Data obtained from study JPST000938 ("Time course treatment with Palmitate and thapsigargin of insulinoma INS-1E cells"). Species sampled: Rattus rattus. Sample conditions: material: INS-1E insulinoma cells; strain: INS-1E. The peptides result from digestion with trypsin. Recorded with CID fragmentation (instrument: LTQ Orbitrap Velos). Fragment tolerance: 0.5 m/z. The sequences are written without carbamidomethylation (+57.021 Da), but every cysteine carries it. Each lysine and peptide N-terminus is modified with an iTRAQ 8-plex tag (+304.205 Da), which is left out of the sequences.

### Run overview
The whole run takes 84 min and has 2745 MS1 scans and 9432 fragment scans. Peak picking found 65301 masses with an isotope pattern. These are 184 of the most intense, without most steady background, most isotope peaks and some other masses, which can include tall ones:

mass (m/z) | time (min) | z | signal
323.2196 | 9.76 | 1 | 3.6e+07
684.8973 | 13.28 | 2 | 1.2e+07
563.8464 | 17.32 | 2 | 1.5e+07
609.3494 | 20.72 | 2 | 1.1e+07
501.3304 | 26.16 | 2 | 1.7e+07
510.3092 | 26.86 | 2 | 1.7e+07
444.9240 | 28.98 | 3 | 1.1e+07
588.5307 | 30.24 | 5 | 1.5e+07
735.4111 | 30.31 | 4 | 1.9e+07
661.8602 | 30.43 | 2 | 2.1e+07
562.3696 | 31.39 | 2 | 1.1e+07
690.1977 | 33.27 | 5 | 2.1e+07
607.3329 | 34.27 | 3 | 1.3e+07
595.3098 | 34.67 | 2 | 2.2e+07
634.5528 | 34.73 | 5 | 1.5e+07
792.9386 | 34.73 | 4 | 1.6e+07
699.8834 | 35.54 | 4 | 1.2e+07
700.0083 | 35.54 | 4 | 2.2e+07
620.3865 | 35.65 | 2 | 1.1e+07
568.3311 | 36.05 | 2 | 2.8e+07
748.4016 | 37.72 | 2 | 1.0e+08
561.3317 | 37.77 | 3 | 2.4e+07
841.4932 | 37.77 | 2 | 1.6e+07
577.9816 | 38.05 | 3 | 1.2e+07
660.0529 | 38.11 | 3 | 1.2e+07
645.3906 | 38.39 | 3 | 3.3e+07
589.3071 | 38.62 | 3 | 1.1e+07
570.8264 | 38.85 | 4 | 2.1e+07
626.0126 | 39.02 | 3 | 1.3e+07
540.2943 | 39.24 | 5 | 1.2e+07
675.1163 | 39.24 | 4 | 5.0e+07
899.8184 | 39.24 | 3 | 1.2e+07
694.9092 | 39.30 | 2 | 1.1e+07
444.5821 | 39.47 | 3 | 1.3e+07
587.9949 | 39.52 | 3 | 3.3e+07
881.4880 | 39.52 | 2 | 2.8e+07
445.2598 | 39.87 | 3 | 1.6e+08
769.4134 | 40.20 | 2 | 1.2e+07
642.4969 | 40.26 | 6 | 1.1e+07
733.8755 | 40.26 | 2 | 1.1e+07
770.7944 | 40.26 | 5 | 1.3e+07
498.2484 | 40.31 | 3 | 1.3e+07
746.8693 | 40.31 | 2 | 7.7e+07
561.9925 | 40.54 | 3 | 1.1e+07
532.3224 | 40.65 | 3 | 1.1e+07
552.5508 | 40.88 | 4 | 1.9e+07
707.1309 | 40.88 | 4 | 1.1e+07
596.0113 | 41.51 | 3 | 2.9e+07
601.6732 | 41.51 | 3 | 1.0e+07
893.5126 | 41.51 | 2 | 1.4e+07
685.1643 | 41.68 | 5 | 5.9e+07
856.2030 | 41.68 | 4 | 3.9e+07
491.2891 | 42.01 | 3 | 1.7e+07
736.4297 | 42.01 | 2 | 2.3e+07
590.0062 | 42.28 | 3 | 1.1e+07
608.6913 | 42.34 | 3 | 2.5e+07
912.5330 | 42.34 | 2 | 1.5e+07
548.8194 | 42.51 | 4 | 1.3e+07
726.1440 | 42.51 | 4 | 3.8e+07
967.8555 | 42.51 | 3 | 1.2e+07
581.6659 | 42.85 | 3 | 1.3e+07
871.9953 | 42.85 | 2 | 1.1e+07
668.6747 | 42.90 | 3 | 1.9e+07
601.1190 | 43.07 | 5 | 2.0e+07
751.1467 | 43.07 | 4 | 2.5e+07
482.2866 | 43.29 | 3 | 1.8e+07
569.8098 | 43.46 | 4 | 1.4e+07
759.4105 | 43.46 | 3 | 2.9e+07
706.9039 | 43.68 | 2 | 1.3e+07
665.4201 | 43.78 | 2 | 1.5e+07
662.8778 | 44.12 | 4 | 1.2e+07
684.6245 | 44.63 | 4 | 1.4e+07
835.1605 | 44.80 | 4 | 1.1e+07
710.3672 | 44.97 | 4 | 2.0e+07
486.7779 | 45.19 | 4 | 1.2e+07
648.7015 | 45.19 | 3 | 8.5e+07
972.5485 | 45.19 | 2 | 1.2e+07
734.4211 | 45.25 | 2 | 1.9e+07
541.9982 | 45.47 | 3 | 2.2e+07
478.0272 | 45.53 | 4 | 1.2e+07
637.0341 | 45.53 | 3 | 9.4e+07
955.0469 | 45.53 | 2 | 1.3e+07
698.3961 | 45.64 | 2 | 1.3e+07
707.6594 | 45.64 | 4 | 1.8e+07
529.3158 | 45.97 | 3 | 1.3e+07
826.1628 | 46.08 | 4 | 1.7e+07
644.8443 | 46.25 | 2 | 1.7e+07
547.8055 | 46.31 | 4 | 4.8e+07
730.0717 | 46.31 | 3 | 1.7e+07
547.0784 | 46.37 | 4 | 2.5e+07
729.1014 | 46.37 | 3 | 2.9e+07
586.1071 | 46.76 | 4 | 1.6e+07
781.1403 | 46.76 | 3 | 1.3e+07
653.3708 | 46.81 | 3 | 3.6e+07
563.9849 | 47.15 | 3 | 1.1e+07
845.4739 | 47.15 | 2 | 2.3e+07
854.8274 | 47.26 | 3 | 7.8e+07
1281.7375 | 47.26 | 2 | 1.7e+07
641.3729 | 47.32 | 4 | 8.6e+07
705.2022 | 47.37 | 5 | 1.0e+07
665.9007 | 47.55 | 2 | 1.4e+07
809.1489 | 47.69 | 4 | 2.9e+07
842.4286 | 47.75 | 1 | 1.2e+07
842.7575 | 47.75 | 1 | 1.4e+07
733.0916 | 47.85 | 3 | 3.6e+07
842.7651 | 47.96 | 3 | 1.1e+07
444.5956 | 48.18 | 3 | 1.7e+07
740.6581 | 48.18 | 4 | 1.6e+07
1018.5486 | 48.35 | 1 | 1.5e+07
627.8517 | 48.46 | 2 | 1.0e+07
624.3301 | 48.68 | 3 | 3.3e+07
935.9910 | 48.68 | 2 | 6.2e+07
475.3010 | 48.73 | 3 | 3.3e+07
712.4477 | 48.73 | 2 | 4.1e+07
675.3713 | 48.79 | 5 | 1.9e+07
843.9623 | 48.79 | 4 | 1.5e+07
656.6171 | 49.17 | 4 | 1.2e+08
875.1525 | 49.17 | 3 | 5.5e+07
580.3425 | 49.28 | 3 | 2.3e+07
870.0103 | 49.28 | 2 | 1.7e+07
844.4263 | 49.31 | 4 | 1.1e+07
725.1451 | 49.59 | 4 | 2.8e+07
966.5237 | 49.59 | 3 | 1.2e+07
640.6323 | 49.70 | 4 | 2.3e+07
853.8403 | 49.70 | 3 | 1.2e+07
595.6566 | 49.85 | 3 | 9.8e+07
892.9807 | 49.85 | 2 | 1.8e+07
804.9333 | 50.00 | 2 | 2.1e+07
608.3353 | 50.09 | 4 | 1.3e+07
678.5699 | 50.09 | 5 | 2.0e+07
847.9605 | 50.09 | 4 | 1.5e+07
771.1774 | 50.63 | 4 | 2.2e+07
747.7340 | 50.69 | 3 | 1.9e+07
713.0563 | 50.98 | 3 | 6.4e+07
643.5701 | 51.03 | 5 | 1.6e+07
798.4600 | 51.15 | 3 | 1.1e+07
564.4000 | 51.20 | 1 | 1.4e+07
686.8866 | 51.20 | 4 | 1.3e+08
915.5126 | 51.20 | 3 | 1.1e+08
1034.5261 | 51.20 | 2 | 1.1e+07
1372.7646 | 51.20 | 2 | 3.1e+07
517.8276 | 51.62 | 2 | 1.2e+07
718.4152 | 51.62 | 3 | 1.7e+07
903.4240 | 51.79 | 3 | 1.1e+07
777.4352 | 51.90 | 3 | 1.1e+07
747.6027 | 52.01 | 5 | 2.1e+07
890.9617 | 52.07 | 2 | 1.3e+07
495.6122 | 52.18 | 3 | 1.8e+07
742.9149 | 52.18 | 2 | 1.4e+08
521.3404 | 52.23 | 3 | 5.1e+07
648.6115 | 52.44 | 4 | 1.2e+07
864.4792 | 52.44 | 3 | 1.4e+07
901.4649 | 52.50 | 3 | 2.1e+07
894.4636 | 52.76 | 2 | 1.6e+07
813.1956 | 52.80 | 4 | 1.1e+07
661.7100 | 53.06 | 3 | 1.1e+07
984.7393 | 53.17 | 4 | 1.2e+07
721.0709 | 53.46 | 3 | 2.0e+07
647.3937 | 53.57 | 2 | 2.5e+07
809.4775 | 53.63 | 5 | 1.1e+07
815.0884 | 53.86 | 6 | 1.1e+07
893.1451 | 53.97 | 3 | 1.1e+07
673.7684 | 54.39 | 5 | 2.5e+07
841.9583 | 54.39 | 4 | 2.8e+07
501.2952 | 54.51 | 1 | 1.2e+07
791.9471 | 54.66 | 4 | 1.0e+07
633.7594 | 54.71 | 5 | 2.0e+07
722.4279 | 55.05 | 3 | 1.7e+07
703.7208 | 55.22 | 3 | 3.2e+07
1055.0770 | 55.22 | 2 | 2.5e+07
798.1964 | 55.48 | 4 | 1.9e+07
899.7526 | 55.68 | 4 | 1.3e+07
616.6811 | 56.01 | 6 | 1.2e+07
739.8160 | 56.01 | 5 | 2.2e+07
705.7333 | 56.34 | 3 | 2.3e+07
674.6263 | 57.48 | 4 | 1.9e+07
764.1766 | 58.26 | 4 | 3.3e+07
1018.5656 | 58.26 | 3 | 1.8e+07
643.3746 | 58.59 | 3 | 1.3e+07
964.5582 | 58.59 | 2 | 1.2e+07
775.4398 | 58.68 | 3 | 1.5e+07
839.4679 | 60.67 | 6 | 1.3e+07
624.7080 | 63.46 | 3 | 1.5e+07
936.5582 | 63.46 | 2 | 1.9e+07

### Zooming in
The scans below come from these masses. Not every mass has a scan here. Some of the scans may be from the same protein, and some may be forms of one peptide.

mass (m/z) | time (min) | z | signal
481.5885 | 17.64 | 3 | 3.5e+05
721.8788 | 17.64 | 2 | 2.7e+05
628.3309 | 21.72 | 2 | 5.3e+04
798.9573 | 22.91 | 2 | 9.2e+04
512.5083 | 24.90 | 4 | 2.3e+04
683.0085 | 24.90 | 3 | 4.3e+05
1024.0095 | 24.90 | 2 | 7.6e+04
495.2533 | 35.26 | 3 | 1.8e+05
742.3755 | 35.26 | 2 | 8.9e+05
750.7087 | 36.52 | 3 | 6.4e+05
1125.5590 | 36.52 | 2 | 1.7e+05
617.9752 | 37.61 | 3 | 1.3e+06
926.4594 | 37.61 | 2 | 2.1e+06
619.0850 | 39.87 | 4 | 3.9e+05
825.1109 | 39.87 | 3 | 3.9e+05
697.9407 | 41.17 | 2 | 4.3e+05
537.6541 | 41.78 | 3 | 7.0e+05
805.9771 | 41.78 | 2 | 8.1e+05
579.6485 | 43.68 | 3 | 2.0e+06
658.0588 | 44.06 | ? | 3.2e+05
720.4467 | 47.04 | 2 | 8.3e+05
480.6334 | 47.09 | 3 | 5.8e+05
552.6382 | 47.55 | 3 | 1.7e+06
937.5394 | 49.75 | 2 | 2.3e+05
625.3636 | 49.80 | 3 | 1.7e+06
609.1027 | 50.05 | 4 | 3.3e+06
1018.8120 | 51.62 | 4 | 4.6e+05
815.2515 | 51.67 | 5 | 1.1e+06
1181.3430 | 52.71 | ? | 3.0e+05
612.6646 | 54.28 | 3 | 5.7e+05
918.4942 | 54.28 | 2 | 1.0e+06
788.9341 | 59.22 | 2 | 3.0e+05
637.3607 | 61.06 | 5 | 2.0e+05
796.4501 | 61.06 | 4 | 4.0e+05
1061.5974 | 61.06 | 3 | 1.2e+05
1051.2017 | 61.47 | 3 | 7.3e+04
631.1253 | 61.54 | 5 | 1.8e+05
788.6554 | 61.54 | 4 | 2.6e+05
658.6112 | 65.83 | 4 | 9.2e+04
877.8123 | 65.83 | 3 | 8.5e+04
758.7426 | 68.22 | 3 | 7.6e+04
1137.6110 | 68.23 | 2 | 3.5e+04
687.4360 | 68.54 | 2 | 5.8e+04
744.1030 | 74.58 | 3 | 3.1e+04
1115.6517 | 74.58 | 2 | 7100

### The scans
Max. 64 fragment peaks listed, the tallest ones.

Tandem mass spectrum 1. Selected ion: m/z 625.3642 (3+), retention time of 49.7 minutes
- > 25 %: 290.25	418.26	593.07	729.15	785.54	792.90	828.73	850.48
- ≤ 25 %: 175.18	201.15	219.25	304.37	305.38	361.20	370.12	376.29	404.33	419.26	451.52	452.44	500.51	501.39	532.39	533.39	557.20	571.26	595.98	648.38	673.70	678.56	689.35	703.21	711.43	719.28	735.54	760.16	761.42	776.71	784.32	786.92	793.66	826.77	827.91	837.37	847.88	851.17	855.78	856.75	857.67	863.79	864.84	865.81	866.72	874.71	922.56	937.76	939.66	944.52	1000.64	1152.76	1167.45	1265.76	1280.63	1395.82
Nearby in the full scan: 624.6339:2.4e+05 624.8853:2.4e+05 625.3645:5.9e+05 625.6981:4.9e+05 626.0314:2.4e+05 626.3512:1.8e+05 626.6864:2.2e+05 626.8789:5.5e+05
Peak labels:
- 175.18: y1
- 290.25: y2
- 837.37: y4
- 1000.64: y5
- 557.20: y6++
- 678.56: y8++
- 729.15: y9++
- 418.26: b1
- 648.38: b3
- 761.42: b4
- 874.71: b5
- 735.54: b7++
- 792.90: b8++
- 850.48: b9++
Peptide candidates:
- ITELLYKDDR, confident

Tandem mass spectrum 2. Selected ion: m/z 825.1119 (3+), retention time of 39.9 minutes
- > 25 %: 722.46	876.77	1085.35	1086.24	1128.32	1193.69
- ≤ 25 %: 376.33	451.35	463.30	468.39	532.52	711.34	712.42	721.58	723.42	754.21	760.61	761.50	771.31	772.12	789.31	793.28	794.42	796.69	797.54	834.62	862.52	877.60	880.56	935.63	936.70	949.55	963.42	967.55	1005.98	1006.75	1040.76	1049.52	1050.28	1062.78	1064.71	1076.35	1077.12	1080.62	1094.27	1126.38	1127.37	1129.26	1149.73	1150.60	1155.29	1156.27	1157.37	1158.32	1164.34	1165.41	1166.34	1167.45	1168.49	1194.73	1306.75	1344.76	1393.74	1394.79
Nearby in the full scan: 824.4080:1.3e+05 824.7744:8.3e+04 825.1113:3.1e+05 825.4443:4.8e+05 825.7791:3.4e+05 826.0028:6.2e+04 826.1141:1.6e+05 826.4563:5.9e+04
Peak labels:
- 834.62: y4
- 935.63: y5
- 468.39: y5++
- 1064.71: y6
- 1193.69: y7
- 1306.75: y8
- 1393.74: y9
- 754.21: y10++
- 797.54: y11++
- 876.77: y13++
- 1005.98: y16++
- 1049.52: y17++
- 376.33: b1
- 463.30: b2
- 722.46: b5
- 793.28: b6
- 880.56: b7
- 967.55: b8
- 1080.62: b9
- 1167.45: b10
- 1040.76: y17-H2O++
- 862.52: b7-H2O
- 949.55: b8-H2O
- 723.42: b5 M+1
- 794.42: b6 M+1
- 936.70: y5 M+1
- 1168.49: b10 M+1
- 1194.73: y7 M+1
- 1394.79: y9 M+1
Peptide candidates:
- ASSGDASSLSIEETNKLR, confident

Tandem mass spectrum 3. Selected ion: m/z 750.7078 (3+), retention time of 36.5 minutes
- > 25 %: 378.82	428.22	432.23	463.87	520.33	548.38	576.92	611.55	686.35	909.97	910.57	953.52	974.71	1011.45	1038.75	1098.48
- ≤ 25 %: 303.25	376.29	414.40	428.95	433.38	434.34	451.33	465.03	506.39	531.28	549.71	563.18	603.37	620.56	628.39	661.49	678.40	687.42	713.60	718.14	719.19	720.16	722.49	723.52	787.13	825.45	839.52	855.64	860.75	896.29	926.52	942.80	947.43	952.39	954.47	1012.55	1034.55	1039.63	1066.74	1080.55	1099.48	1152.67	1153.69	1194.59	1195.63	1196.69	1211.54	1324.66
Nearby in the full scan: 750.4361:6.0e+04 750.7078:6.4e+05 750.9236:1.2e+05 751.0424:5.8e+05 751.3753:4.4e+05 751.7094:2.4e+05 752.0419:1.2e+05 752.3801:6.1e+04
Peak labels:
- 303.25: y2
- 432.23: y3
- 531.28: y4
- 678.40: y5
- 825.45: y6
- 954.47: y7
- 1011.45: y8
- 506.39: y8++
- 1098.48: y9
- 549.71: y9++
- 1211.54: y10
- 1324.66: y11
- 434.34: b1
- 628.39: b3
- 378.82: b4++
- 855.64: b5
- 428.22: b5++
- 926.52: b6
- 463.87: b6++
- 520.33: b7++
- 1152.67: b8
- 576.92: b8++
- 620.56: b9++
- 713.60: b11++
- 787.13: b12++
- 860.75: b13++
- 909.97: b14++
- 974.71: b15++
- 1038.75: b16++
- 661.49: y5-NH3
- 1080.55: y9-H2O
- 1194.59: y10-NH3
- 611.55: b9-H2O++
- 433.38: y3 M+1
- 1012.55: y8 M+1
- 1099.48: y9 M+1
- 1153.69: b8 M+1
- 1195.63: y10-NH3 M+1
Peptide candidates:
- EGHQVALLSGEM[+15.9949]M[+15.9949]VEQR, confident

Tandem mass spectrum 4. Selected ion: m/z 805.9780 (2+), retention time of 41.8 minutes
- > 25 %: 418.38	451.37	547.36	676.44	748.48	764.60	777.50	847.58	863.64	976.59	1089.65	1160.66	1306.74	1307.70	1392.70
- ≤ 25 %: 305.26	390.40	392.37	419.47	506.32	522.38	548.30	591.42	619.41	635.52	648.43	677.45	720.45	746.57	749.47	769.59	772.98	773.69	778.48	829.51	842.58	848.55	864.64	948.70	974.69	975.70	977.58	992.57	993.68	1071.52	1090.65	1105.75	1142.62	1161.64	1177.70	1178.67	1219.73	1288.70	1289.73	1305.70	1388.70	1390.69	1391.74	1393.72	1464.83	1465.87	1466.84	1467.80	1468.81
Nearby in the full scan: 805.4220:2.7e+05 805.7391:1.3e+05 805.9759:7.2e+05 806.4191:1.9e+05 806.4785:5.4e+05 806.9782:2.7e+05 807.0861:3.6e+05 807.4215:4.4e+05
Peak labels:
- 451.37: y1
- 522.38: y2
- 635.52: y3
- 764.60: y4
- 863.64: y5
- 992.57: y6
- 1105.75: y7
- 1219.73: y8
- 392.37: b1
- 506.32: b2
- 619.41: b3
- 748.48: b4
- 847.58: b5
- 976.59: b6
- 1089.65: b7
- 1160.66: b8
- 746.57: y4-H2O
- 974.69: y6-H2O
- 829.51: b5-H2O
- 1142.62: b8-H2O
- 591.42: a3
- 720.45: a4
- 948.70: a6
- 749.47: b4 M+1
- 848.55: b5 M+1
- 864.64: y5 M+1
- 977.58: b6 M+1
- 993.68: y6 M+1
- 1090.65: b7 M+1
- 1161.64: b8 M+1
Peptide candidates:
- SNLEVEIAK, confident

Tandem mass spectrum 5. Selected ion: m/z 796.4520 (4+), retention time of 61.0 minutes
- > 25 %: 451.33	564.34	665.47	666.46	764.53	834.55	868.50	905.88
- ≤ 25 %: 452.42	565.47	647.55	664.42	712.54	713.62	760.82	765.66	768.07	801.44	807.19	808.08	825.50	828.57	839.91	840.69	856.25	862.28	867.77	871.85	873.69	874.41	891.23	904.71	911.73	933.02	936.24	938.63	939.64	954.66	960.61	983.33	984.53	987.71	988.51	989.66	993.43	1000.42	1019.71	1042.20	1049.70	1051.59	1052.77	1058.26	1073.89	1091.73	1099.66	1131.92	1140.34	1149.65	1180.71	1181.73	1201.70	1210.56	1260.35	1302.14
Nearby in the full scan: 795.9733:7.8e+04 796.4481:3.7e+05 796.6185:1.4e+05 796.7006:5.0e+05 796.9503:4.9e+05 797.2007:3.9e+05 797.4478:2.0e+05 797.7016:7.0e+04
Peak labels:
- 451.33: y1
- 564.34: y2
- 665.47: y3
- 764.53: y4
- 825.50: b4
- 938.63: b5
- 1051.59: b6
- 1180.71: b7
- 807.19: b8++
- 871.85: b9++
- 936.24: b10++
- 1000.42: b11++
- 1210.56: b15++
- 647.55: y3-H2O
- 1019.71: y7-H2O
- 452.42: y1 M+1
- 666.46: y3 M+1
- 765.66: y4 M+1
- 1181.73: b7 M+1
Peptide candidates:
- LFM[+15.9949]LLLEKEEQM[+15.9949]DGTVTLK, confident

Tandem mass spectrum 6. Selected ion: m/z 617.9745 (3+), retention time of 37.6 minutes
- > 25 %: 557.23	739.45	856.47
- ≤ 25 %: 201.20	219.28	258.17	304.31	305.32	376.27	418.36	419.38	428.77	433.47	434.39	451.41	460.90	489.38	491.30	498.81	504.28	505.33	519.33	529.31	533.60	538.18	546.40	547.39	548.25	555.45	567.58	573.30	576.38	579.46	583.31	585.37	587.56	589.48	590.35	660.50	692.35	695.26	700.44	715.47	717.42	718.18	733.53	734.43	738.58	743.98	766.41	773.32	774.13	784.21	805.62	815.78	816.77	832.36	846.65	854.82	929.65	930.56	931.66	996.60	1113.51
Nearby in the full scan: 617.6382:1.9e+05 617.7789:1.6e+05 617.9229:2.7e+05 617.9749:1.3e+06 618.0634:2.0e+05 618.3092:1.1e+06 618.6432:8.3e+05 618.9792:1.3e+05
Peak labels:
- 304.31: y2
- 529.31: y4
- 856.47: y7
- 428.77: y7++
- 1113.51: y9
- 557.23: y9++
- 695.26: y11++
- 376.27: b1
- 576.38: b3
- 739.45: b4
- 996.60: b6
- 498.81: b6++
- 548.25: y9-H2O++ or a3
Peptide candidates:
- ASLYPCPETPQER, confident

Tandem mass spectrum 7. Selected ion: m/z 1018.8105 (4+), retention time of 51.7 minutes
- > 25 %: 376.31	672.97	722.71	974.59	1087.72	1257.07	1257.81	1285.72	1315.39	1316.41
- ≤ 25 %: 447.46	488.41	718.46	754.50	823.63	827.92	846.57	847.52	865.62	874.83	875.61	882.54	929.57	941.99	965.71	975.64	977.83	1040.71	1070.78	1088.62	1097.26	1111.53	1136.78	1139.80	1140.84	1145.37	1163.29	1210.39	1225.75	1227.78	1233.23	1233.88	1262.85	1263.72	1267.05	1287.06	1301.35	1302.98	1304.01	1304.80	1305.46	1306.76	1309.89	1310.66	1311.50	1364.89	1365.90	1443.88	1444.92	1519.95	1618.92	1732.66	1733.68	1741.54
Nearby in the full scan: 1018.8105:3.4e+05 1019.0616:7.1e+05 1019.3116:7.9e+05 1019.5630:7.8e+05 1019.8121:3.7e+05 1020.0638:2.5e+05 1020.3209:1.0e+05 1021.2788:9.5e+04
Peak labels:
- 488.41: y4
- 718.46: y6
- 846.57: y7
- 974.59: y8
- 1087.72: y9
- 1519.95: y10
- 1618.92: y11
- 874.83: y12++
- 1210.39: y18++
- 1267.05: y19++
- 1315.39: y20++
- 1364.89: y21++
- 1741.54: y25++
- 1233.23: y28+++
- 376.31: b1
- 447.46: b2
- 754.50: b5
- 672.97: b8++
- 1443.88: b9
- 722.71: b9++
- 1163.29: b17++
- 1227.78: b18++
- 1136.78: y17-H2O++
- 1257.81: y19-H2O++
- 1732.66: y25-H2O++
- 823.63: b6-H2O
- 975.64: y8 M+1
- 1088.62: y9 M+1
- 1444.92: b9 M+1
Peptide candidates:
- AASGYSAKVPLEVQEADEVKLQQTEAELR, confident

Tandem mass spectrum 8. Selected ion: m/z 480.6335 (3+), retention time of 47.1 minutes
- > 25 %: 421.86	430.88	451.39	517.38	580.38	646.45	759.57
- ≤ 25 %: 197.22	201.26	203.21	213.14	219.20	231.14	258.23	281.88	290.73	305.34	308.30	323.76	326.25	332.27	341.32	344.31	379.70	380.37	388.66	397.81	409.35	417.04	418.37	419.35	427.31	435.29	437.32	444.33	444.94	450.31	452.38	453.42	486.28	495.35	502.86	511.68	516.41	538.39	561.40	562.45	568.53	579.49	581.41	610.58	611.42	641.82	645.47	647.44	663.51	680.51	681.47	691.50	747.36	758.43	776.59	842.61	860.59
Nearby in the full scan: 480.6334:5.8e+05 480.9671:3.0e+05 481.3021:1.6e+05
Peak labels:
- 451.39: y1
- 580.38: y2
- 681.47: y3
- 341.32: y3++
- 397.81: y4++
- 418.37: b1
- 517.38: b2
- 646.45: b3
- 759.57: b4
- 380.37: b4++
- 860.59: b5
- 430.88: b5++
- 495.35: b6++
- 842.61: b5-H2O
- 421.86: b5-H2O++
- 486.28: b6-H2O++
- 419.35: b1 M+1
- 452.38: y1 M+1
- 581.41: y2 M+1
- 647.44: b3 M+1
Peptide candidates:
- LVELTEK, confident

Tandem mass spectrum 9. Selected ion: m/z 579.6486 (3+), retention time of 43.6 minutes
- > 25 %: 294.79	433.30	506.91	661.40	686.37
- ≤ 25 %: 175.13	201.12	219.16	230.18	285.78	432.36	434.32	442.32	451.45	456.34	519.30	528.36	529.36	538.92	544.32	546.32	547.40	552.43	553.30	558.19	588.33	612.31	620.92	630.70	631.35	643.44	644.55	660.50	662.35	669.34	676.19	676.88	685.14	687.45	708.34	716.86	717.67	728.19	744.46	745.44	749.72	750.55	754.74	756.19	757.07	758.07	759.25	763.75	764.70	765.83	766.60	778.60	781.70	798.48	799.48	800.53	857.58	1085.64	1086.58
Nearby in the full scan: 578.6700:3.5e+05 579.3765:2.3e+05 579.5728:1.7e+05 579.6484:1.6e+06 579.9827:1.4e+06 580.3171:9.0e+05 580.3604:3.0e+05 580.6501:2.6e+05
Peak labels:
- 175.13: y1
- 230.18: y3++
- 588.33: y4
- 294.79: y4++
- 538.92: y8++
- 433.30: b1
- 546.32: b2
- 661.40: b3
- 442.32: y3-NH3
- 686.37: y5-NH3
- 798.48: y6-H2O
- 528.36: b2-H2O
- 529.36: b2-NH3
- 643.44: b3-H2O
- 434.32: b1 M+1
- 547.40: b2 M+1
- 662.35: b3 M+1
- 687.45: y5-NH3 M+1
Peptide candidates:
- QLDM[+15.9949]ILDEQRR, confident

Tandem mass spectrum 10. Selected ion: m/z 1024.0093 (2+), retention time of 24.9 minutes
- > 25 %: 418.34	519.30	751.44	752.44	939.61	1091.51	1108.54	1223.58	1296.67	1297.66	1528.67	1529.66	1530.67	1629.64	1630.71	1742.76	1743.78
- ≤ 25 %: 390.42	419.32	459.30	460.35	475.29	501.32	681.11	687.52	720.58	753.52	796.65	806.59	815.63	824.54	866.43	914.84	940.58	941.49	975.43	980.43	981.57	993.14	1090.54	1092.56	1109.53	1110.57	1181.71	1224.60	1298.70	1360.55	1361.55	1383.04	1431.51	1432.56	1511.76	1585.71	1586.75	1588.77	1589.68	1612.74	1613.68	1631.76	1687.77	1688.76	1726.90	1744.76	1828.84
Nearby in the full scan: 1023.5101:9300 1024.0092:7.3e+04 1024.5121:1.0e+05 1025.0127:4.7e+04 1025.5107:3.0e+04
Peak labels:
- 459.30: y4
- 751.44: y6
- 866.43: y7
- 980.43: y8
- 1108.54: y9
- 1223.58: y10
- 1360.55: y11
- 681.11: y11++
- 1431.51: y12
- 1528.67: y13
- 1629.64: y14
- 815.63: y14++
- 418.34: b1
- 519.30: b2
- 687.52: b4
- 824.54: b5
- 939.61: b6
- 1181.71: b8
- 1296.67: b9
- 1588.77: b11
- 1687.77: b12
- 1090.54: y9-H2O
- 1091.51: y9-NH3
- 1511.76: y13-NH3
- 1612.74: y14-NH3
- 501.32: b2-H2O
- 806.59: b5-H2O
- 1726.90: b13-H2O
- 390.42: a1
- 796.65: a5
- 419.32: b1 M+1
- 460.35: y4 M+1
- 752.44: y6 M+1
- 940.58: b6 M+1
- 981.57: y8 M+1
- 1092.56: y9-NH3 M+1
- 1109.53: y9 M+1
- 1224.60: y10 M+1
- 1297.66: b9 M+1
- 1361.55: y11 M+1
- 1432.56: y12 M+1
- 1529.66: y13 M+1
- 1589.68: b11 M+1
- 1613.68: y14-NH3 M+1
- 1630.71: y14 M+1
- 1688.76: b12 M+1
Peptide candidates:
- ITPAHDQNDYEVGQR, confident

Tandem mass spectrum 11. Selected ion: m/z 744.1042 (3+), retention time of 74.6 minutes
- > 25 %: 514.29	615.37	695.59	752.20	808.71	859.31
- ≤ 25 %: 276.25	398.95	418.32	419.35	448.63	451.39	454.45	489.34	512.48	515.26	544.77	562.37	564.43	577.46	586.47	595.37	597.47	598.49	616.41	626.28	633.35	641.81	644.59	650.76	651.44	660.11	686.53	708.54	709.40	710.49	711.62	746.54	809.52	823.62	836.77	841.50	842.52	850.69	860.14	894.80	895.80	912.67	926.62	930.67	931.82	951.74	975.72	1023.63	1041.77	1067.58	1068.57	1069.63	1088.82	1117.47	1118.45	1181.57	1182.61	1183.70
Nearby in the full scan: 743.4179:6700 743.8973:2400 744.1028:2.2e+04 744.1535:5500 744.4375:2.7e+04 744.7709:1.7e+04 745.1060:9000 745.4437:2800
Peak labels:
- 514.29: y4
- 615.37: y5
- 562.37: b3
- 633.35: b4
- 746.54: b5
- 930.67: b7
- 1088.82: b9
- 595.37: b10++
- 695.59: b12++
- 752.20: b13++
- 808.71: b14++
- 859.31: b15++
- 710.49: y6-H2O
- 650.76: y12++ or b11-H2O++
- 515.26: y4 M+1
- 616.41: y5 M+1
- 711.62: y6-H2O M+1
- 931.82: b7 M+1
Peptide candidates:
- SVAALLAGTTEAILTPLER, confident

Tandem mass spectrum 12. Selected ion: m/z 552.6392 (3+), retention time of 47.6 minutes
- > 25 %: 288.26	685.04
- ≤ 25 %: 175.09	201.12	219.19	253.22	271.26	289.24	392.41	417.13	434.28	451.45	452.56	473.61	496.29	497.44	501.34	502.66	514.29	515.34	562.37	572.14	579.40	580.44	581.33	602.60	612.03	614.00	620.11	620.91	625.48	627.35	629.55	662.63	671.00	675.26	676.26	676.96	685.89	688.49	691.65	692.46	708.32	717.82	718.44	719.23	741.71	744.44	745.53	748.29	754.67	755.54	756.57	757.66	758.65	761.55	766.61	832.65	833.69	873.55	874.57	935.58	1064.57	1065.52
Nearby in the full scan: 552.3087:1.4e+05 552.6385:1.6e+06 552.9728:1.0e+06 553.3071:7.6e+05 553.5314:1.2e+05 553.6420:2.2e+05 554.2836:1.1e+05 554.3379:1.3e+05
Peak labels:
- 175.09: y1
- 288.26: y2
- 514.29: y4
- 627.35: y5
- 392.41: y6++
- 612.03: y9++
- 434.28: b1
- 581.33: b2
- 744.44: b3
- 873.55: b4
- 685.04: b8++
- 496.29: y4-H2O
- 745.53: b3 M+1
- 874.57: b4 M+1
Peptide candidates:
- EFYERLPELR, confident

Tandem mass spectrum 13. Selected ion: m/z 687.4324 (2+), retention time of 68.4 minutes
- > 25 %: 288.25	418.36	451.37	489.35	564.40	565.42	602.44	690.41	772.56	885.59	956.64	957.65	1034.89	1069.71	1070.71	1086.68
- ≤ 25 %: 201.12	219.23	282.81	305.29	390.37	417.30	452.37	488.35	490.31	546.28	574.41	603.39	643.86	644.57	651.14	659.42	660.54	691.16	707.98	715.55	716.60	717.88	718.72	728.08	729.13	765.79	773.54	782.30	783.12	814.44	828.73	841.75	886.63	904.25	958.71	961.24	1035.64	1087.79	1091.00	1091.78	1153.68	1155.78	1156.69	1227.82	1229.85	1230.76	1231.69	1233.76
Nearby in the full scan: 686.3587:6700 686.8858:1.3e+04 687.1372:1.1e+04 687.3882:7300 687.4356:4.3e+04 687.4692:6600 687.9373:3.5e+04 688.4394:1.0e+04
Peak labels:
- 288.25: y2
- 417.30: y3
- 546.28: y4
- 659.42: y5
- 772.56: y6
- 885.59: y7
- 956.64: y8
- 418.36: b1
- 489.35: b2
- 602.44: b3
- 715.55: b4
- 828.73: b5
- 1086.68: b7
- 390.37: a1
- 574.41: a3
- 490.31: b2 M+1
- 603.39: b3 M+1
- 660.54: y5 M+1
- 716.60: b4 M+1
- 773.54: y6 M+1
- 886.63: y7 M+1
- 1087.79: b7 M+1
Peptide candidates:
- LAIILEELR, confident

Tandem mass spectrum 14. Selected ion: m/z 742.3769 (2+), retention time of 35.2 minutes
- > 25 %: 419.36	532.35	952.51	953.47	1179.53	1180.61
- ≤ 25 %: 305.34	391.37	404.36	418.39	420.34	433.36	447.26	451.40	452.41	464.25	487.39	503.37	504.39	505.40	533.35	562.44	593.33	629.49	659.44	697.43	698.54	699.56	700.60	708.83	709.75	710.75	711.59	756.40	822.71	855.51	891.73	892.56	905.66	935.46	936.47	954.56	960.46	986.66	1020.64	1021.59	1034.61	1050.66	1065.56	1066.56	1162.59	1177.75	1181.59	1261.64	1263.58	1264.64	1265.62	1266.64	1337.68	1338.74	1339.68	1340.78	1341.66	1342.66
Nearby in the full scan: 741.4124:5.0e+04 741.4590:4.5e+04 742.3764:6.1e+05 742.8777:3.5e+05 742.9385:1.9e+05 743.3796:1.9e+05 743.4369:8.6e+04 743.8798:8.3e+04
Peak labels:
- 464.25: y3
- 593.33: y4
- 756.40: y5
- 855.51: y6
- 952.51: y7
- 1065.56: y8
- 419.36: b1
- 532.35: b2
- 629.49: b3
- 891.73: b5
- 1020.64: b6
- 447.26: y3-NH3
- 935.46: y7-NH3
- 1162.59: b7-H2O
- 391.37: a1
- 504.39: a2
- 420.34: b1 M+1
- 936.47: y7-NH3 M+1
- 953.47: y7 M+1
- 1021.59: b6 M+1
- 1066.56: y8 M+1
Peptide candidates:
- NIPVYECER, confident

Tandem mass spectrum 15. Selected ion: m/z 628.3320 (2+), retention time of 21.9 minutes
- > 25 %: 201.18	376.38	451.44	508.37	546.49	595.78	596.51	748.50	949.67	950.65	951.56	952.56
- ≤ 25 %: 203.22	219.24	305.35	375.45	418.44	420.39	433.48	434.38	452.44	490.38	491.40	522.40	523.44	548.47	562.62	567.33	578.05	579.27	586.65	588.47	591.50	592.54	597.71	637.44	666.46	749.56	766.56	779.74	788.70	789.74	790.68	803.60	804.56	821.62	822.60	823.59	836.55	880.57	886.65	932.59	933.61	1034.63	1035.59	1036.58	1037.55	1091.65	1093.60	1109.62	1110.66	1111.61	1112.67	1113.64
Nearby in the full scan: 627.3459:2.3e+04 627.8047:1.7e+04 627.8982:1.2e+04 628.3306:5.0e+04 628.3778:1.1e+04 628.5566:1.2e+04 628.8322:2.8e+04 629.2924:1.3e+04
Peak labels:
- 508.37: y4
- 637.44: y5
- 766.56: y6
- 880.57: y7
- 376.38: b1
- 490.38: b2
- 748.50: b4
- 950.65: b6-H2O
- 951.56: b6-NH3
- 591.50: a3
- 749.56: b4 M+1
- 952.56: b6-NH3 M+1
Peptide candidates:
- ANEEYGLR, probable

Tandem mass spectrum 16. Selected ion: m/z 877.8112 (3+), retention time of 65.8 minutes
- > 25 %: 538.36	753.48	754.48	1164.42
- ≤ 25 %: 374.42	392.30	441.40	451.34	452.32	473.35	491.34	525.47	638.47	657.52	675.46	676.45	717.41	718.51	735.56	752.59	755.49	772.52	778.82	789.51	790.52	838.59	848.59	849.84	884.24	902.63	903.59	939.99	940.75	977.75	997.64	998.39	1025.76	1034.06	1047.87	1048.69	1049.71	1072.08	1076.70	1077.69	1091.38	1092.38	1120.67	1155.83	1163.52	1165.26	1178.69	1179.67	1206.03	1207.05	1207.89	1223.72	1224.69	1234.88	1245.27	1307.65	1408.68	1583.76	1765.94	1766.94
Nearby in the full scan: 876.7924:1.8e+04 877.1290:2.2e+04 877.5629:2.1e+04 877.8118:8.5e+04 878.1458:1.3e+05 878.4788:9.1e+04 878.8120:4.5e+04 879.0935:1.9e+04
Peak labels:
- 451.34: y1
- 538.36: y2
- 675.46: y3
- 789.51: y4
- 902.63: y5
- 1049.71: y6
- 525.47: y6++
- 1178.69: y7
- 1307.65: y8
- 1408.68: y9
- 1765.94: y12
- 939.99: y13++
- 997.64: y14++
- 1120.67: y16++
- 392.30: b1
- 491.34: b2
- 638.47: b3
- 753.48: b4
- 1076.70: b7
- 1223.72: b8
- 1047.87: b15++
- 1091.38: b16++
- 657.52: y3-H2O
- 772.52: y4-NH3
- 473.35: b2-H2O
- 848.59: b5-H2O
- 838.59: a5
- 452.32: y1 M+1
- 676.45: y3 M+1
- 754.48: b4 M+1
- 790.52: y4 M+1
- 903.59: y5 M+1
- 1077.69: b7 M+1
- 1179.67: y7 M+1
- 1224.69: b8 M+1
- 1766.94: y12 M+1
Peptide candidates:
- SVFDIPIFTEEFLNHSK, confident

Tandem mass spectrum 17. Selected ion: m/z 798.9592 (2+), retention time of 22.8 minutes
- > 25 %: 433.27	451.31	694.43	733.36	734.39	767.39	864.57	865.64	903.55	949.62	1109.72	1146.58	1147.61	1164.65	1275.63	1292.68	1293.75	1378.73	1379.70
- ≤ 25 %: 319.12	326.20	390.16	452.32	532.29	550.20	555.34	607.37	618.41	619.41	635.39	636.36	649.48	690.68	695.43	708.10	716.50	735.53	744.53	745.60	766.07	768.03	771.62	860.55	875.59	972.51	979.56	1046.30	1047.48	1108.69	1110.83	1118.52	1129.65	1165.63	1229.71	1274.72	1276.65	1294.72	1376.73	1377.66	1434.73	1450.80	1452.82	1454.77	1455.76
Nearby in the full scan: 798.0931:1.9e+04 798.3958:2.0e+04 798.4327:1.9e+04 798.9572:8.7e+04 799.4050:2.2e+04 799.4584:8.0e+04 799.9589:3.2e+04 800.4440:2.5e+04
Peak labels:
- 451.31: y1
- 607.37: y3
- 694.43: y4
- 864.57: y6
- 979.56: y7
- 1164.65: y9
- 433.27: b1
- 618.41: b3
- 733.36: b4
- 903.55: b6
- 1047.48: b8
- 1146.58: b9
- 532.29: y2-H2O
- 972.51: b7-H2O
- 1129.65: b9-NH3
- 452.32: y1 M+1
- 619.41: b3 M+1
- 695.43: y4 M+1
- 734.39: b4 M+1
- 865.64: y6 M+1
- 1165.63: y9 M+1
Peptide candidates:
- QGQDGLSGVK, confident

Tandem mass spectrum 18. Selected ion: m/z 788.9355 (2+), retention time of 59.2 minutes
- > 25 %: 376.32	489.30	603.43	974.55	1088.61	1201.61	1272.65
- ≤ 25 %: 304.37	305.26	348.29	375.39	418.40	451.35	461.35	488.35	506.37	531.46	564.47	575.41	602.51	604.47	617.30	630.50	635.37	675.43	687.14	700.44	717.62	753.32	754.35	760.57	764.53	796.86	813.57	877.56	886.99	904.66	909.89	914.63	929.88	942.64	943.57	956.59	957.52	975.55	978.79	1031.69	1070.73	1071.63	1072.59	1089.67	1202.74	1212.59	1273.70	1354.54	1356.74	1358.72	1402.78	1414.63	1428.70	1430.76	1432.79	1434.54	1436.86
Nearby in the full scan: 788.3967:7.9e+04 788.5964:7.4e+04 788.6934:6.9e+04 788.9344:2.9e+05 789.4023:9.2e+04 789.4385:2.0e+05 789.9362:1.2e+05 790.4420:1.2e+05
Peak labels:
- 506.37: y3
- 635.37: y4
- 764.53: y5
- 877.56: y6
- 974.55: y7
- 1088.61: y8
- 1201.61: y9
- 376.32: b1
- 489.30: b2
- 603.43: b3
- 700.44: b4
- 813.57: b5
- 942.64: b6
- 1071.63: b7
- 1402.78: b9
- 488.35: y3-H2O
- 617.30: y4-H2O
- 956.59: y7-H2O
- 1272.65: b8-NH3
- 348.29: a1
- 461.35: a2
- 575.41: a3
- 914.63: a6
- 604.47: b3 M+1
- 943.57: b6 M+1
- 975.55: y7 M+1
- 1072.59: b7 M+1
- 1089.67: y8 M+1
- 1202.74: y9 M+1
- 1273.70: b8-NH3 M+1
Peptide candidates:
- ALNPLEEW[+31.9898]LR, probable

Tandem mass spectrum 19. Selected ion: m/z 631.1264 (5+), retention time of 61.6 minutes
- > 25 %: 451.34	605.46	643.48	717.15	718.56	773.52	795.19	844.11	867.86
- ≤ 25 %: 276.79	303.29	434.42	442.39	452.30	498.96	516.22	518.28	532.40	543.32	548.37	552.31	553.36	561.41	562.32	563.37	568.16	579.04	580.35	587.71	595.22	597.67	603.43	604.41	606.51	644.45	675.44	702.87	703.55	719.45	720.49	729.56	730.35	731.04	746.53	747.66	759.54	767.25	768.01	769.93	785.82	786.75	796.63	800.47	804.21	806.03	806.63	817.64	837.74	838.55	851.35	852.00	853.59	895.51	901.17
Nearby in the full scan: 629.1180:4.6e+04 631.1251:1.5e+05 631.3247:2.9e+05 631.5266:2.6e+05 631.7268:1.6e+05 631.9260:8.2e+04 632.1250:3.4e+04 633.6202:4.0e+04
Peak labels:
- 451.34: y1
- 552.31: y2
- 276.79: y2++
- 804.21: y11++
- 562.32: b3
- 675.44: b4
- 746.53: b5
- 442.39: b6++
- 498.96: b7++
- 579.04: b8++
- 643.48: b9++
- 717.15: b10++
- 773.52: b11++
- 895.51: b13++
- 844.11: b19+++
- 867.86: b20+++
- 817.64: y5-H2O
- 452.30: y1 M+1
- 553.36: y2 M+1
- 563.37: b3 M+1
Peptide candidates:
- EAGLAHLCEFIEDCEHTVLATK, confident

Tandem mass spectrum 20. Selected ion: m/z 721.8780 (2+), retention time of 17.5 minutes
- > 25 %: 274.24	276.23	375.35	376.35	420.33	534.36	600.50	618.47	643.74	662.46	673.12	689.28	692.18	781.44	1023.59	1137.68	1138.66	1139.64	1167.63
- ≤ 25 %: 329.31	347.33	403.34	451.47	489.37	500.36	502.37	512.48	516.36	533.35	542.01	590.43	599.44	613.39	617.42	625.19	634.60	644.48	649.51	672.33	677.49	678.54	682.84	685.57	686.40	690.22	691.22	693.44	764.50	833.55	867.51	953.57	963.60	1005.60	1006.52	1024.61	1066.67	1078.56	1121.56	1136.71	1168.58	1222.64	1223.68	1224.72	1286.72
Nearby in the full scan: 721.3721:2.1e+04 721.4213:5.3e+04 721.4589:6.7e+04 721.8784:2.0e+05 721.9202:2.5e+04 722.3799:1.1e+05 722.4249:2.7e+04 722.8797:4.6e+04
Peak labels:
- 276.23: y2
- 781.44: y6
- 1023.59: y8
- 512.48: y8++
- 420.33: b1
- 533.35: b2
- 662.46: b3
- 1167.63: b7
- 1005.60: y8-H2O
- 1006.52: y8-NH3
- 644.48: b3-H2O
- 1024.61: y8 M+1
- 1168.58: b7 M+1
Peptide candidates:
- DLEGYRETR, probable

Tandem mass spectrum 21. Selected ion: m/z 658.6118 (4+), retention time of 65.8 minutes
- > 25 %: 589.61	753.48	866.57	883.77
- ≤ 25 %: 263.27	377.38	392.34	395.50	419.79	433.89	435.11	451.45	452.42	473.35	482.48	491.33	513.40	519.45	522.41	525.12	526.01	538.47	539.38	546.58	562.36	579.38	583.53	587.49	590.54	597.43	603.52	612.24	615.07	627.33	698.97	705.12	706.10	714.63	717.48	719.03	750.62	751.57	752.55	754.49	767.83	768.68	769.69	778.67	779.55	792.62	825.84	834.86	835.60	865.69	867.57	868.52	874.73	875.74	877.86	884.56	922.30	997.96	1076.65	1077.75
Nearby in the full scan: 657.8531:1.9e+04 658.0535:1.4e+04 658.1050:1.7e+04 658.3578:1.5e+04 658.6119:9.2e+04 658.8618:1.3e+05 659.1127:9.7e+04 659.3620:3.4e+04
Same neutral mass as scan 16, in a different charge state and at about the same time. Recurring here: scan 16's b1, b2, b4, b7, y1 and y2.
Peak labels:
- 451.45: y1
- 538.47: y2
- 705.12: y9++
- 778.67: y10++
- 883.77: y12++
- 589.61: y12+++
- 392.34: b1
- 491.33: b2
- 753.48: b4
- 866.57: b5
- 433.89: b5++
- 1076.65: b7
- 865.69: b12++
- 874.73: y12-H2O++
- 473.35: b2-H2O
- 452.42: y1 M+1
- 539.38: y2 M+1
- 754.49: b4 M+1
- 867.57: b5 M+1
- 1077.75: b7 M+1
Peptide candidates:
- SVFDIPIFTEEFLNHSK, confident

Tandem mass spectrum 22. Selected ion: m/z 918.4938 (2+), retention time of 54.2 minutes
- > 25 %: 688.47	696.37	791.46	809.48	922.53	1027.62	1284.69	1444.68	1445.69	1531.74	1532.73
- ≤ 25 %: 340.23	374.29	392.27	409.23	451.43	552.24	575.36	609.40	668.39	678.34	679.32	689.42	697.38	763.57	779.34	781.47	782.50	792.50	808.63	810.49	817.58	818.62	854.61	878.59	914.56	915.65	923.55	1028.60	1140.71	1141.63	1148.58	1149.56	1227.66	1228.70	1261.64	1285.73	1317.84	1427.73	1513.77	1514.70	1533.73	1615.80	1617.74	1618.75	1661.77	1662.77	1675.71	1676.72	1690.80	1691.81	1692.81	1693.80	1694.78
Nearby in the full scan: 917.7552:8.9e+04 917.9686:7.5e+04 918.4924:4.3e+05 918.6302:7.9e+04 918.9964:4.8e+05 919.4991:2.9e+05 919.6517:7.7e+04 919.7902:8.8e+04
Peak labels:
- 575.36: y5
- 688.47: y6
- 817.58: y7
- 409.23: y7++
- 914.56: y8
- 1027.62: y9
- 1140.71: y10
- 1227.66: y11
- 1284.69: y12
- 1444.68: y13
- 392.27: b1
- 552.24: b2
- 609.40: b3
- 696.37: b4
- 809.48: b5
- 922.53: b6
- 1148.58: b8
- 1261.64: b9
- 1661.77: b13
- 1427.73: y13-NH3
- 678.34: b4-H2O
- 791.46: b5-H2O
- 668.39: a4
- 781.47: a5
- 689.42: y6 M+1
- 697.38: b4 M+1
- 792.50: b5-H2O M+1
- 810.49: b5 M+1
- 923.55: b6 M+1
- 1028.60: y9 M+1
- 1141.63: y10 M+1
- 1149.56: b8 M+1
- 1228.70: y11 M+1
- 1285.73: y12 M+1
- 1445.69: y13 M+1
- 1662.77: b13 M+1
Peptide candidates:
- SCGSLLPELSLAER, confident

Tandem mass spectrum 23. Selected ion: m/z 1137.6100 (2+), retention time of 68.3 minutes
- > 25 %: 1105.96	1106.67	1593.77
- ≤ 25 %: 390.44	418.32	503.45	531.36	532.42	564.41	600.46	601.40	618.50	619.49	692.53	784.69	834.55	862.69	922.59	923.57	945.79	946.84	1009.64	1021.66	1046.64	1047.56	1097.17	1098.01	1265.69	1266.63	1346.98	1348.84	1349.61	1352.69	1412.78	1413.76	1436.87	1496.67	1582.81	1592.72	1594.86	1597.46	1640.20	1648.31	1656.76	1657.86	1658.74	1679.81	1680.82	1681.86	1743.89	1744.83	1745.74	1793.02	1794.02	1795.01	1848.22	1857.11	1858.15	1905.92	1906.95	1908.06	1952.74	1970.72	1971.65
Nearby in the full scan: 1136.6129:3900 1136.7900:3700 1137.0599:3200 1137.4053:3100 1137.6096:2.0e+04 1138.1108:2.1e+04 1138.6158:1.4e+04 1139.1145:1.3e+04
Peak labels:
- 692.53: y5
- 922.59: y7
- 1021.66: y8
- 1265.69: y10
- 1412.78: y11
- 1656.76: y13
- 1743.89: y14
- 1857.11: y15
- 418.32: b1
- 531.36: b2
- 618.50: b3
- 862.69: b5
- 1009.64: b6
- 1106.67: b7
- 1352.69: b9
- 1582.81: b11
- 600.46: b3-H2O
- 1436.87: b10-NH3
- 390.44: a1
- 503.45: a2
- 834.55: a5
- 532.42: b2 M+1
- 619.49: b3 M+1
- 1266.63: y10 M+1
- 1413.76: y11 M+1
- 1657.86: y13 M+1
- 1858.15: y15 M+1
Peptide candidates:
- LLSPFM[+15.9949]PFVTEELFQR, confident

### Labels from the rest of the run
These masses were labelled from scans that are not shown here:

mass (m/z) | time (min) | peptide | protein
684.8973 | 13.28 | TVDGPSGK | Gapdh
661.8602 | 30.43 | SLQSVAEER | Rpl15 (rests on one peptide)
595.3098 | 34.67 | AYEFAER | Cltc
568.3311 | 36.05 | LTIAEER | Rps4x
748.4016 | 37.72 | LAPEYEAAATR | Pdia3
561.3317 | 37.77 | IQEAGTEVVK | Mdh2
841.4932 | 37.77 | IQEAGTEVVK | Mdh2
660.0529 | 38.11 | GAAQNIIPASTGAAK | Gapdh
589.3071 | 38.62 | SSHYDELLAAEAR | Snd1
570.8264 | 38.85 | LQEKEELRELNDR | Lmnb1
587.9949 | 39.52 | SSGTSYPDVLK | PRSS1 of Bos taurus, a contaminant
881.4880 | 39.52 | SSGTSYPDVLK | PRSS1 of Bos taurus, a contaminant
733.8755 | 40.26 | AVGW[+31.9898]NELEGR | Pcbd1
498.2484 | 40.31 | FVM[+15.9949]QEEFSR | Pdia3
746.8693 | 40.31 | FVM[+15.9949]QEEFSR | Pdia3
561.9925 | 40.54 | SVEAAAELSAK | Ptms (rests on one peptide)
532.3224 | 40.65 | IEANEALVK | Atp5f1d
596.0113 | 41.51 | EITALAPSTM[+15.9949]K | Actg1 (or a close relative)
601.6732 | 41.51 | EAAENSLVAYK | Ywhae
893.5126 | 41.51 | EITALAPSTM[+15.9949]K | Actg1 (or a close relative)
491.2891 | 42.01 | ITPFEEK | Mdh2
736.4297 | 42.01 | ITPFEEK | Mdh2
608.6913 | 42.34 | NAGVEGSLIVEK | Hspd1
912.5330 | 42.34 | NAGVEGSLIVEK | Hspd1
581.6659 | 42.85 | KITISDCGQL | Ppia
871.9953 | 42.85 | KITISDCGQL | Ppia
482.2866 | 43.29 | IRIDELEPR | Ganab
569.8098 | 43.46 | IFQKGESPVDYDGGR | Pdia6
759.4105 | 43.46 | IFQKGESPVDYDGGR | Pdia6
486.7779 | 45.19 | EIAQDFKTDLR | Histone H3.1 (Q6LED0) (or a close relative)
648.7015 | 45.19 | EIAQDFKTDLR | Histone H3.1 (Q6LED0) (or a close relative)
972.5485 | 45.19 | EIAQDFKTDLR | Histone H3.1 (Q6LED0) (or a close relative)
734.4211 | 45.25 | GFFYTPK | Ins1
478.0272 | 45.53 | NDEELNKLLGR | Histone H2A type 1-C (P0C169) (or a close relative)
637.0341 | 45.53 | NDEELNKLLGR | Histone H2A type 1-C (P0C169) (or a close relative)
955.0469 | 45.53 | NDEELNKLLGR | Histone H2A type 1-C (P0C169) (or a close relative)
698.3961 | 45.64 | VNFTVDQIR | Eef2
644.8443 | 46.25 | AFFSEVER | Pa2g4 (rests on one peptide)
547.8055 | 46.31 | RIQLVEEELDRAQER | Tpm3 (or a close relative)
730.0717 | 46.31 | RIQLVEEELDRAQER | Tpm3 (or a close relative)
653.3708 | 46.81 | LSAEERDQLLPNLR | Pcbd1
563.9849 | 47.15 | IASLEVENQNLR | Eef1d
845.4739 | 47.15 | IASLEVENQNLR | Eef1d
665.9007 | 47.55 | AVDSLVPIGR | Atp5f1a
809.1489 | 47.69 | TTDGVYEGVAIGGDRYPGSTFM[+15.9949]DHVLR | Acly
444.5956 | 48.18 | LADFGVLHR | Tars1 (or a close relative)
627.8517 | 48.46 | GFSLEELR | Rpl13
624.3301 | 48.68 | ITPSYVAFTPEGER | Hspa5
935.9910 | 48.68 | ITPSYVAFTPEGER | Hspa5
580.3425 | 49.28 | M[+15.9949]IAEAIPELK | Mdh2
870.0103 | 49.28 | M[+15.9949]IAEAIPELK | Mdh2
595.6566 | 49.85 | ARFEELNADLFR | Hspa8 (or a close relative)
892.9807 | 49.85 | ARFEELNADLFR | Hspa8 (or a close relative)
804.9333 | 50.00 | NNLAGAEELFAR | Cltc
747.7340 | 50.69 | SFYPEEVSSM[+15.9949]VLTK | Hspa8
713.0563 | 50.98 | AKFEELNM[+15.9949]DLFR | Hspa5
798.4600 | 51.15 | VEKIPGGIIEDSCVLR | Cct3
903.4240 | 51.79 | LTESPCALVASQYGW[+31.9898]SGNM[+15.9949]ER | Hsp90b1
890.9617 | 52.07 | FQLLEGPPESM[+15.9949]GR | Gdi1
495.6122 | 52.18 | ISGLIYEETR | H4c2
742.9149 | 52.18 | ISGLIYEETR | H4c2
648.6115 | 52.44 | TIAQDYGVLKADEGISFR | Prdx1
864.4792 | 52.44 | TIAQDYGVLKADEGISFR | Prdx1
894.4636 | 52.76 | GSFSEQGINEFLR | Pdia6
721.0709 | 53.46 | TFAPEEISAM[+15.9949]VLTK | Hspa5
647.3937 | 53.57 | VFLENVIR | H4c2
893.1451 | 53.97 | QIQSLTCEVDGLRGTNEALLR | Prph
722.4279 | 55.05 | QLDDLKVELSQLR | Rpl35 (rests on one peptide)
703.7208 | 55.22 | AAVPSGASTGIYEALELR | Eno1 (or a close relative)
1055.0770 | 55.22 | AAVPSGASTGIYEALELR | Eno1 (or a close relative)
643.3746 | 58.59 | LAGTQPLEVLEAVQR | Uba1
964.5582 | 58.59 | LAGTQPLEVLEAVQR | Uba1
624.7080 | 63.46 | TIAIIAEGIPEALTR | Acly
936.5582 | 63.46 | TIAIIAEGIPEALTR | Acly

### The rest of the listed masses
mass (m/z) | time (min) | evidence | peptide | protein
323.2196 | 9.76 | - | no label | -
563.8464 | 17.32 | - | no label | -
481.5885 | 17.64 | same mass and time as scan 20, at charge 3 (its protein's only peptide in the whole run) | DLEGYRETR | Naa15 (rests on one peptide)
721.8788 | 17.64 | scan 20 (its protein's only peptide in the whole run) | DLEGYRETR | Naa15 (rests on one peptide)
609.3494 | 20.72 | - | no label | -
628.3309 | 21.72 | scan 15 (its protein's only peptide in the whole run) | ANEEYGLR | Tjp2 (rests on one peptide)
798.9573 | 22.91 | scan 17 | QGQDGLSGVK | Erp29
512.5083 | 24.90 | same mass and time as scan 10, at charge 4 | ITPAHDQNDYEVGQR | Vars1
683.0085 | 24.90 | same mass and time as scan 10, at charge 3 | ITPAHDQNDYEVGQR | Vars1
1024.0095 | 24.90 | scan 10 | ITPAHDQNDYEVGQR | Vars1
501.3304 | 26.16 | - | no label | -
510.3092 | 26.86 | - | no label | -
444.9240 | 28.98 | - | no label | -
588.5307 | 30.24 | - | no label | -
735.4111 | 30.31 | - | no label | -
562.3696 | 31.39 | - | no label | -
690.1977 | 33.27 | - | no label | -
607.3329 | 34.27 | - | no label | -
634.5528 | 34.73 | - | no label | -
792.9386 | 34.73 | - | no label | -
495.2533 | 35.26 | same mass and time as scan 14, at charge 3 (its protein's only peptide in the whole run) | NIPVYECER | Prkra (rests on one peptide)
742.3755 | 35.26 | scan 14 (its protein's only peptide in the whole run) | NIPVYECER | Prkra (rests on one peptide)
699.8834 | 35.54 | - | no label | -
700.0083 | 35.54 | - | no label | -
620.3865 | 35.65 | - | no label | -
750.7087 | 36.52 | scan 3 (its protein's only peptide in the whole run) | EGHQVALLSGEM[+15.9949]M[+15.9949]VEQR | Ddx19b (rests on one peptide)
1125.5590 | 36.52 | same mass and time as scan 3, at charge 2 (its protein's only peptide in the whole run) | EGHQVALLSGEM[+15.9949]M[+15.9949]VEQR | Ddx19b (rests on one peptide)
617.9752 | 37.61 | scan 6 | ASLYPCPETPQER | Atp6v0a1
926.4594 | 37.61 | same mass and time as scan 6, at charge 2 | ASLYPCPETPQER | Atp6v0a1
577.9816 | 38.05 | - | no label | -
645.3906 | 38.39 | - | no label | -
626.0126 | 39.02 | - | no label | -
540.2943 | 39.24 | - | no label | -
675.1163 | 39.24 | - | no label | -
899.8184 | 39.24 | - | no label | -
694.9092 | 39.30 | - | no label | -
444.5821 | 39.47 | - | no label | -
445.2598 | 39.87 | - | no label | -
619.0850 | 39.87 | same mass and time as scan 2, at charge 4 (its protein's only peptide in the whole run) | ASSGDASSLSIEETNKLR | Sart1 (rests on one peptide)
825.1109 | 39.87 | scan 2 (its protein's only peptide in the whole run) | ASSGDASSLSIEETNKLR | Sart1 (rests on one peptide)
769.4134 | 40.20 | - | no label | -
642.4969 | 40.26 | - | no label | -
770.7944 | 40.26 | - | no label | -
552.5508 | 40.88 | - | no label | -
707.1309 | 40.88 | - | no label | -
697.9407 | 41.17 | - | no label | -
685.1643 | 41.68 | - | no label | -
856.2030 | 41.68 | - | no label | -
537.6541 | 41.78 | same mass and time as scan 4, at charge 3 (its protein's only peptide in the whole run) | SNLEVEIAK | Cd2ap (rests on one peptide)
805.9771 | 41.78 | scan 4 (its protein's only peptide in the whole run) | SNLEVEIAK | Cd2ap (rests on one peptide)
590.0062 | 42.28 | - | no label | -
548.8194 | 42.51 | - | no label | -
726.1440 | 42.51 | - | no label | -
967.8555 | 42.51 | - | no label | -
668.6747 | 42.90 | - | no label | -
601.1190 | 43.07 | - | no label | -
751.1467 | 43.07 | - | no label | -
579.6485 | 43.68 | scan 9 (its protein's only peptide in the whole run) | QLDM[+15.9949]ILDEQRR | Lman1 (rests on one peptide)
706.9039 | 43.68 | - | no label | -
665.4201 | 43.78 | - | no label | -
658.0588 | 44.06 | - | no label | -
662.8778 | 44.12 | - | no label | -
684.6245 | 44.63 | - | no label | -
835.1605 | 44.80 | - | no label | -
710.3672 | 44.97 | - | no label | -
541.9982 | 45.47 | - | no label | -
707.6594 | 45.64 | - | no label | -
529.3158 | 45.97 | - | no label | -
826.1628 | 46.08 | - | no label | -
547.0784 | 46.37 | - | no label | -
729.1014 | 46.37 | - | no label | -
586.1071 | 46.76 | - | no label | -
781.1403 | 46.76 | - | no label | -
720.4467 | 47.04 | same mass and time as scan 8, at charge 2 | LVELTEK | Lrpprc
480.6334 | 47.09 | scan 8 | LVELTEK | Lrpprc
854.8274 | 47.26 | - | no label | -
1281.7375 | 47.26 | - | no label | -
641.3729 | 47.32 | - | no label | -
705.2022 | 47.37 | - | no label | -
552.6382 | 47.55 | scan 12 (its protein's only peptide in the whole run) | EFYERLPELR | Pygb (rests on one peptide)
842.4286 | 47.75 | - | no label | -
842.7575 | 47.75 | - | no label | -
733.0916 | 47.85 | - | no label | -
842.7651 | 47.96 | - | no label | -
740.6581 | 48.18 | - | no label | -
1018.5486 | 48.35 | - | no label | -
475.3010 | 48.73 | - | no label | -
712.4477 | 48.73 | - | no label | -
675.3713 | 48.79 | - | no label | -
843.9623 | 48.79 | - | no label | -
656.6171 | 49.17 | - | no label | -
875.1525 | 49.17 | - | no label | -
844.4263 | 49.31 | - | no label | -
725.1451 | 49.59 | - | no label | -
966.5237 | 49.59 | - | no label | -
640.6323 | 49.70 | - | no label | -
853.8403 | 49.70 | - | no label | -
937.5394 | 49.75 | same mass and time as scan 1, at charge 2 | ITELLYKDDR | Lrpprc
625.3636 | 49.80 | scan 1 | ITELLYKDDR | Lrpprc
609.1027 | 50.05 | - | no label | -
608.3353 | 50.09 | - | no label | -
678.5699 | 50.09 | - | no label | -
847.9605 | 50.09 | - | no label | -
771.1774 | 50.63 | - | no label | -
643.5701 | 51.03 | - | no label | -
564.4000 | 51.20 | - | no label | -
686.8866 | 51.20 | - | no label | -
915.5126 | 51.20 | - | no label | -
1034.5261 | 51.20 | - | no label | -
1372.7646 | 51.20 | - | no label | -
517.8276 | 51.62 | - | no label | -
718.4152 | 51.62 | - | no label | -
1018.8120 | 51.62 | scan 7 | AASGYSAKVPLEVQEADEVKLQQTEAELR | Vars1
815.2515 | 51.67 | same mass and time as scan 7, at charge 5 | AASGYSAKVPLEVQEADEVKLQQTEAELR | Vars1
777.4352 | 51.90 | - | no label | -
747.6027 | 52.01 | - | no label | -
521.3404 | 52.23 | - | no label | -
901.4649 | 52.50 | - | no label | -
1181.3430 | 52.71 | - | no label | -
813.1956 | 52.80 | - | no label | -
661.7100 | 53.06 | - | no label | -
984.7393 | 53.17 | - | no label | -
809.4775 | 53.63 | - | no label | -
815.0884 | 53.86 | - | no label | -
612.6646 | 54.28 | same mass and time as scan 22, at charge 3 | SCGSLLPELSLAER | Lrpprc
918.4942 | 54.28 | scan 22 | SCGSLLPELSLAER | Lrpprc
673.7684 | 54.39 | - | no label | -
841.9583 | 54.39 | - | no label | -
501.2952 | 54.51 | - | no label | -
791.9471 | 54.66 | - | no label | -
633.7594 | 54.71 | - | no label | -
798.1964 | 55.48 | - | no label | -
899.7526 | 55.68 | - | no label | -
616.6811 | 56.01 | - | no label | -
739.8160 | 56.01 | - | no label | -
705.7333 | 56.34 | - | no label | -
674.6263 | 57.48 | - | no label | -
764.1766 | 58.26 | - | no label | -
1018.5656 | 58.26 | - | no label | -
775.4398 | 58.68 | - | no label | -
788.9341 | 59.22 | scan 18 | ALNPLEEW[+31.9898]LR | Vars1
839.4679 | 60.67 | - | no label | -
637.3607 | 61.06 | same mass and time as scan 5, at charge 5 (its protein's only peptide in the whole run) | LFM[+15.9949]LLLEKEEQM[+15.9949]DGTVTLK | Ddb1 (rests on one peptide)
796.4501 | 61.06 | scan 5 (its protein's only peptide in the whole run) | LFM[+15.9949]LLLEKEEQM[+15.9949]DGTVTLK | Ddb1 (rests on one peptide)
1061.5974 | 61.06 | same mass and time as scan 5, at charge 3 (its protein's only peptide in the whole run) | LFM[+15.9949]LLLEKEEQM[+15.9949]DGTVTLK | Ddb1 (rests on one peptide)
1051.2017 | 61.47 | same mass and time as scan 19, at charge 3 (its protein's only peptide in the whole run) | EAGLAHLCEFIEDCEHTVLATK | Copg2 (rests on one peptide)
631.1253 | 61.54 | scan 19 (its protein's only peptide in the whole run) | EAGLAHLCEFIEDCEHTVLATK | Copg2 (rests on one peptide)
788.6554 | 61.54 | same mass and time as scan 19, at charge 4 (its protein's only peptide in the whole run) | EAGLAHLCEFIEDCEHTVLATK | Copg2 (rests on one peptide)
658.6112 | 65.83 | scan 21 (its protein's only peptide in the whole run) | SVFDIPIFTEEFLNHSK | Hmg20a (rests on one peptide)
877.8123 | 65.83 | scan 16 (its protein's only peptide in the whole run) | SVFDIPIFTEEFLNHSK | Hmg20a (rests on one peptide)
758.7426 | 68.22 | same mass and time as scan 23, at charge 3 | LLSPFM[+15.9949]PFVTEELFQR | Vars1
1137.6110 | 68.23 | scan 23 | LLSPFM[+15.9949]PFVTEELFQR | Vars1
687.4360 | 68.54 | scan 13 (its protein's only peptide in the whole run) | LAIILEELR | Tmcc3 (rests on one peptide)
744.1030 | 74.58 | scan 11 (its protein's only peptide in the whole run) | SVAALLAGTTEAILTPLER | Slc25a51 (rests on one peptide)
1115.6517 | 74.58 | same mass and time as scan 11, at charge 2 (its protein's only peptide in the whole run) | SVAALLAGTTEAILTPLER | Slc25a51 (rests on one peptide)

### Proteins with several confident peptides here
- Scans 1, 8 and 22: 3 peptides of Leucine-rich PPR motif-containing protein, mitochondrial (Lrpprc, Q5SGE0, Rattus norvegicus). These scans cover residues 128-141, 559-568 and 941-947 of its 1392 residues.
- Scans 7, 10, 18 and 23: 4 peptides of Valine--tRNA ligase (Vars1, Q04462, Rattus norvegicus). These scans cover residues 138-147, 592-606, 1059-1074 and 1223-1251 of its 1264 residues.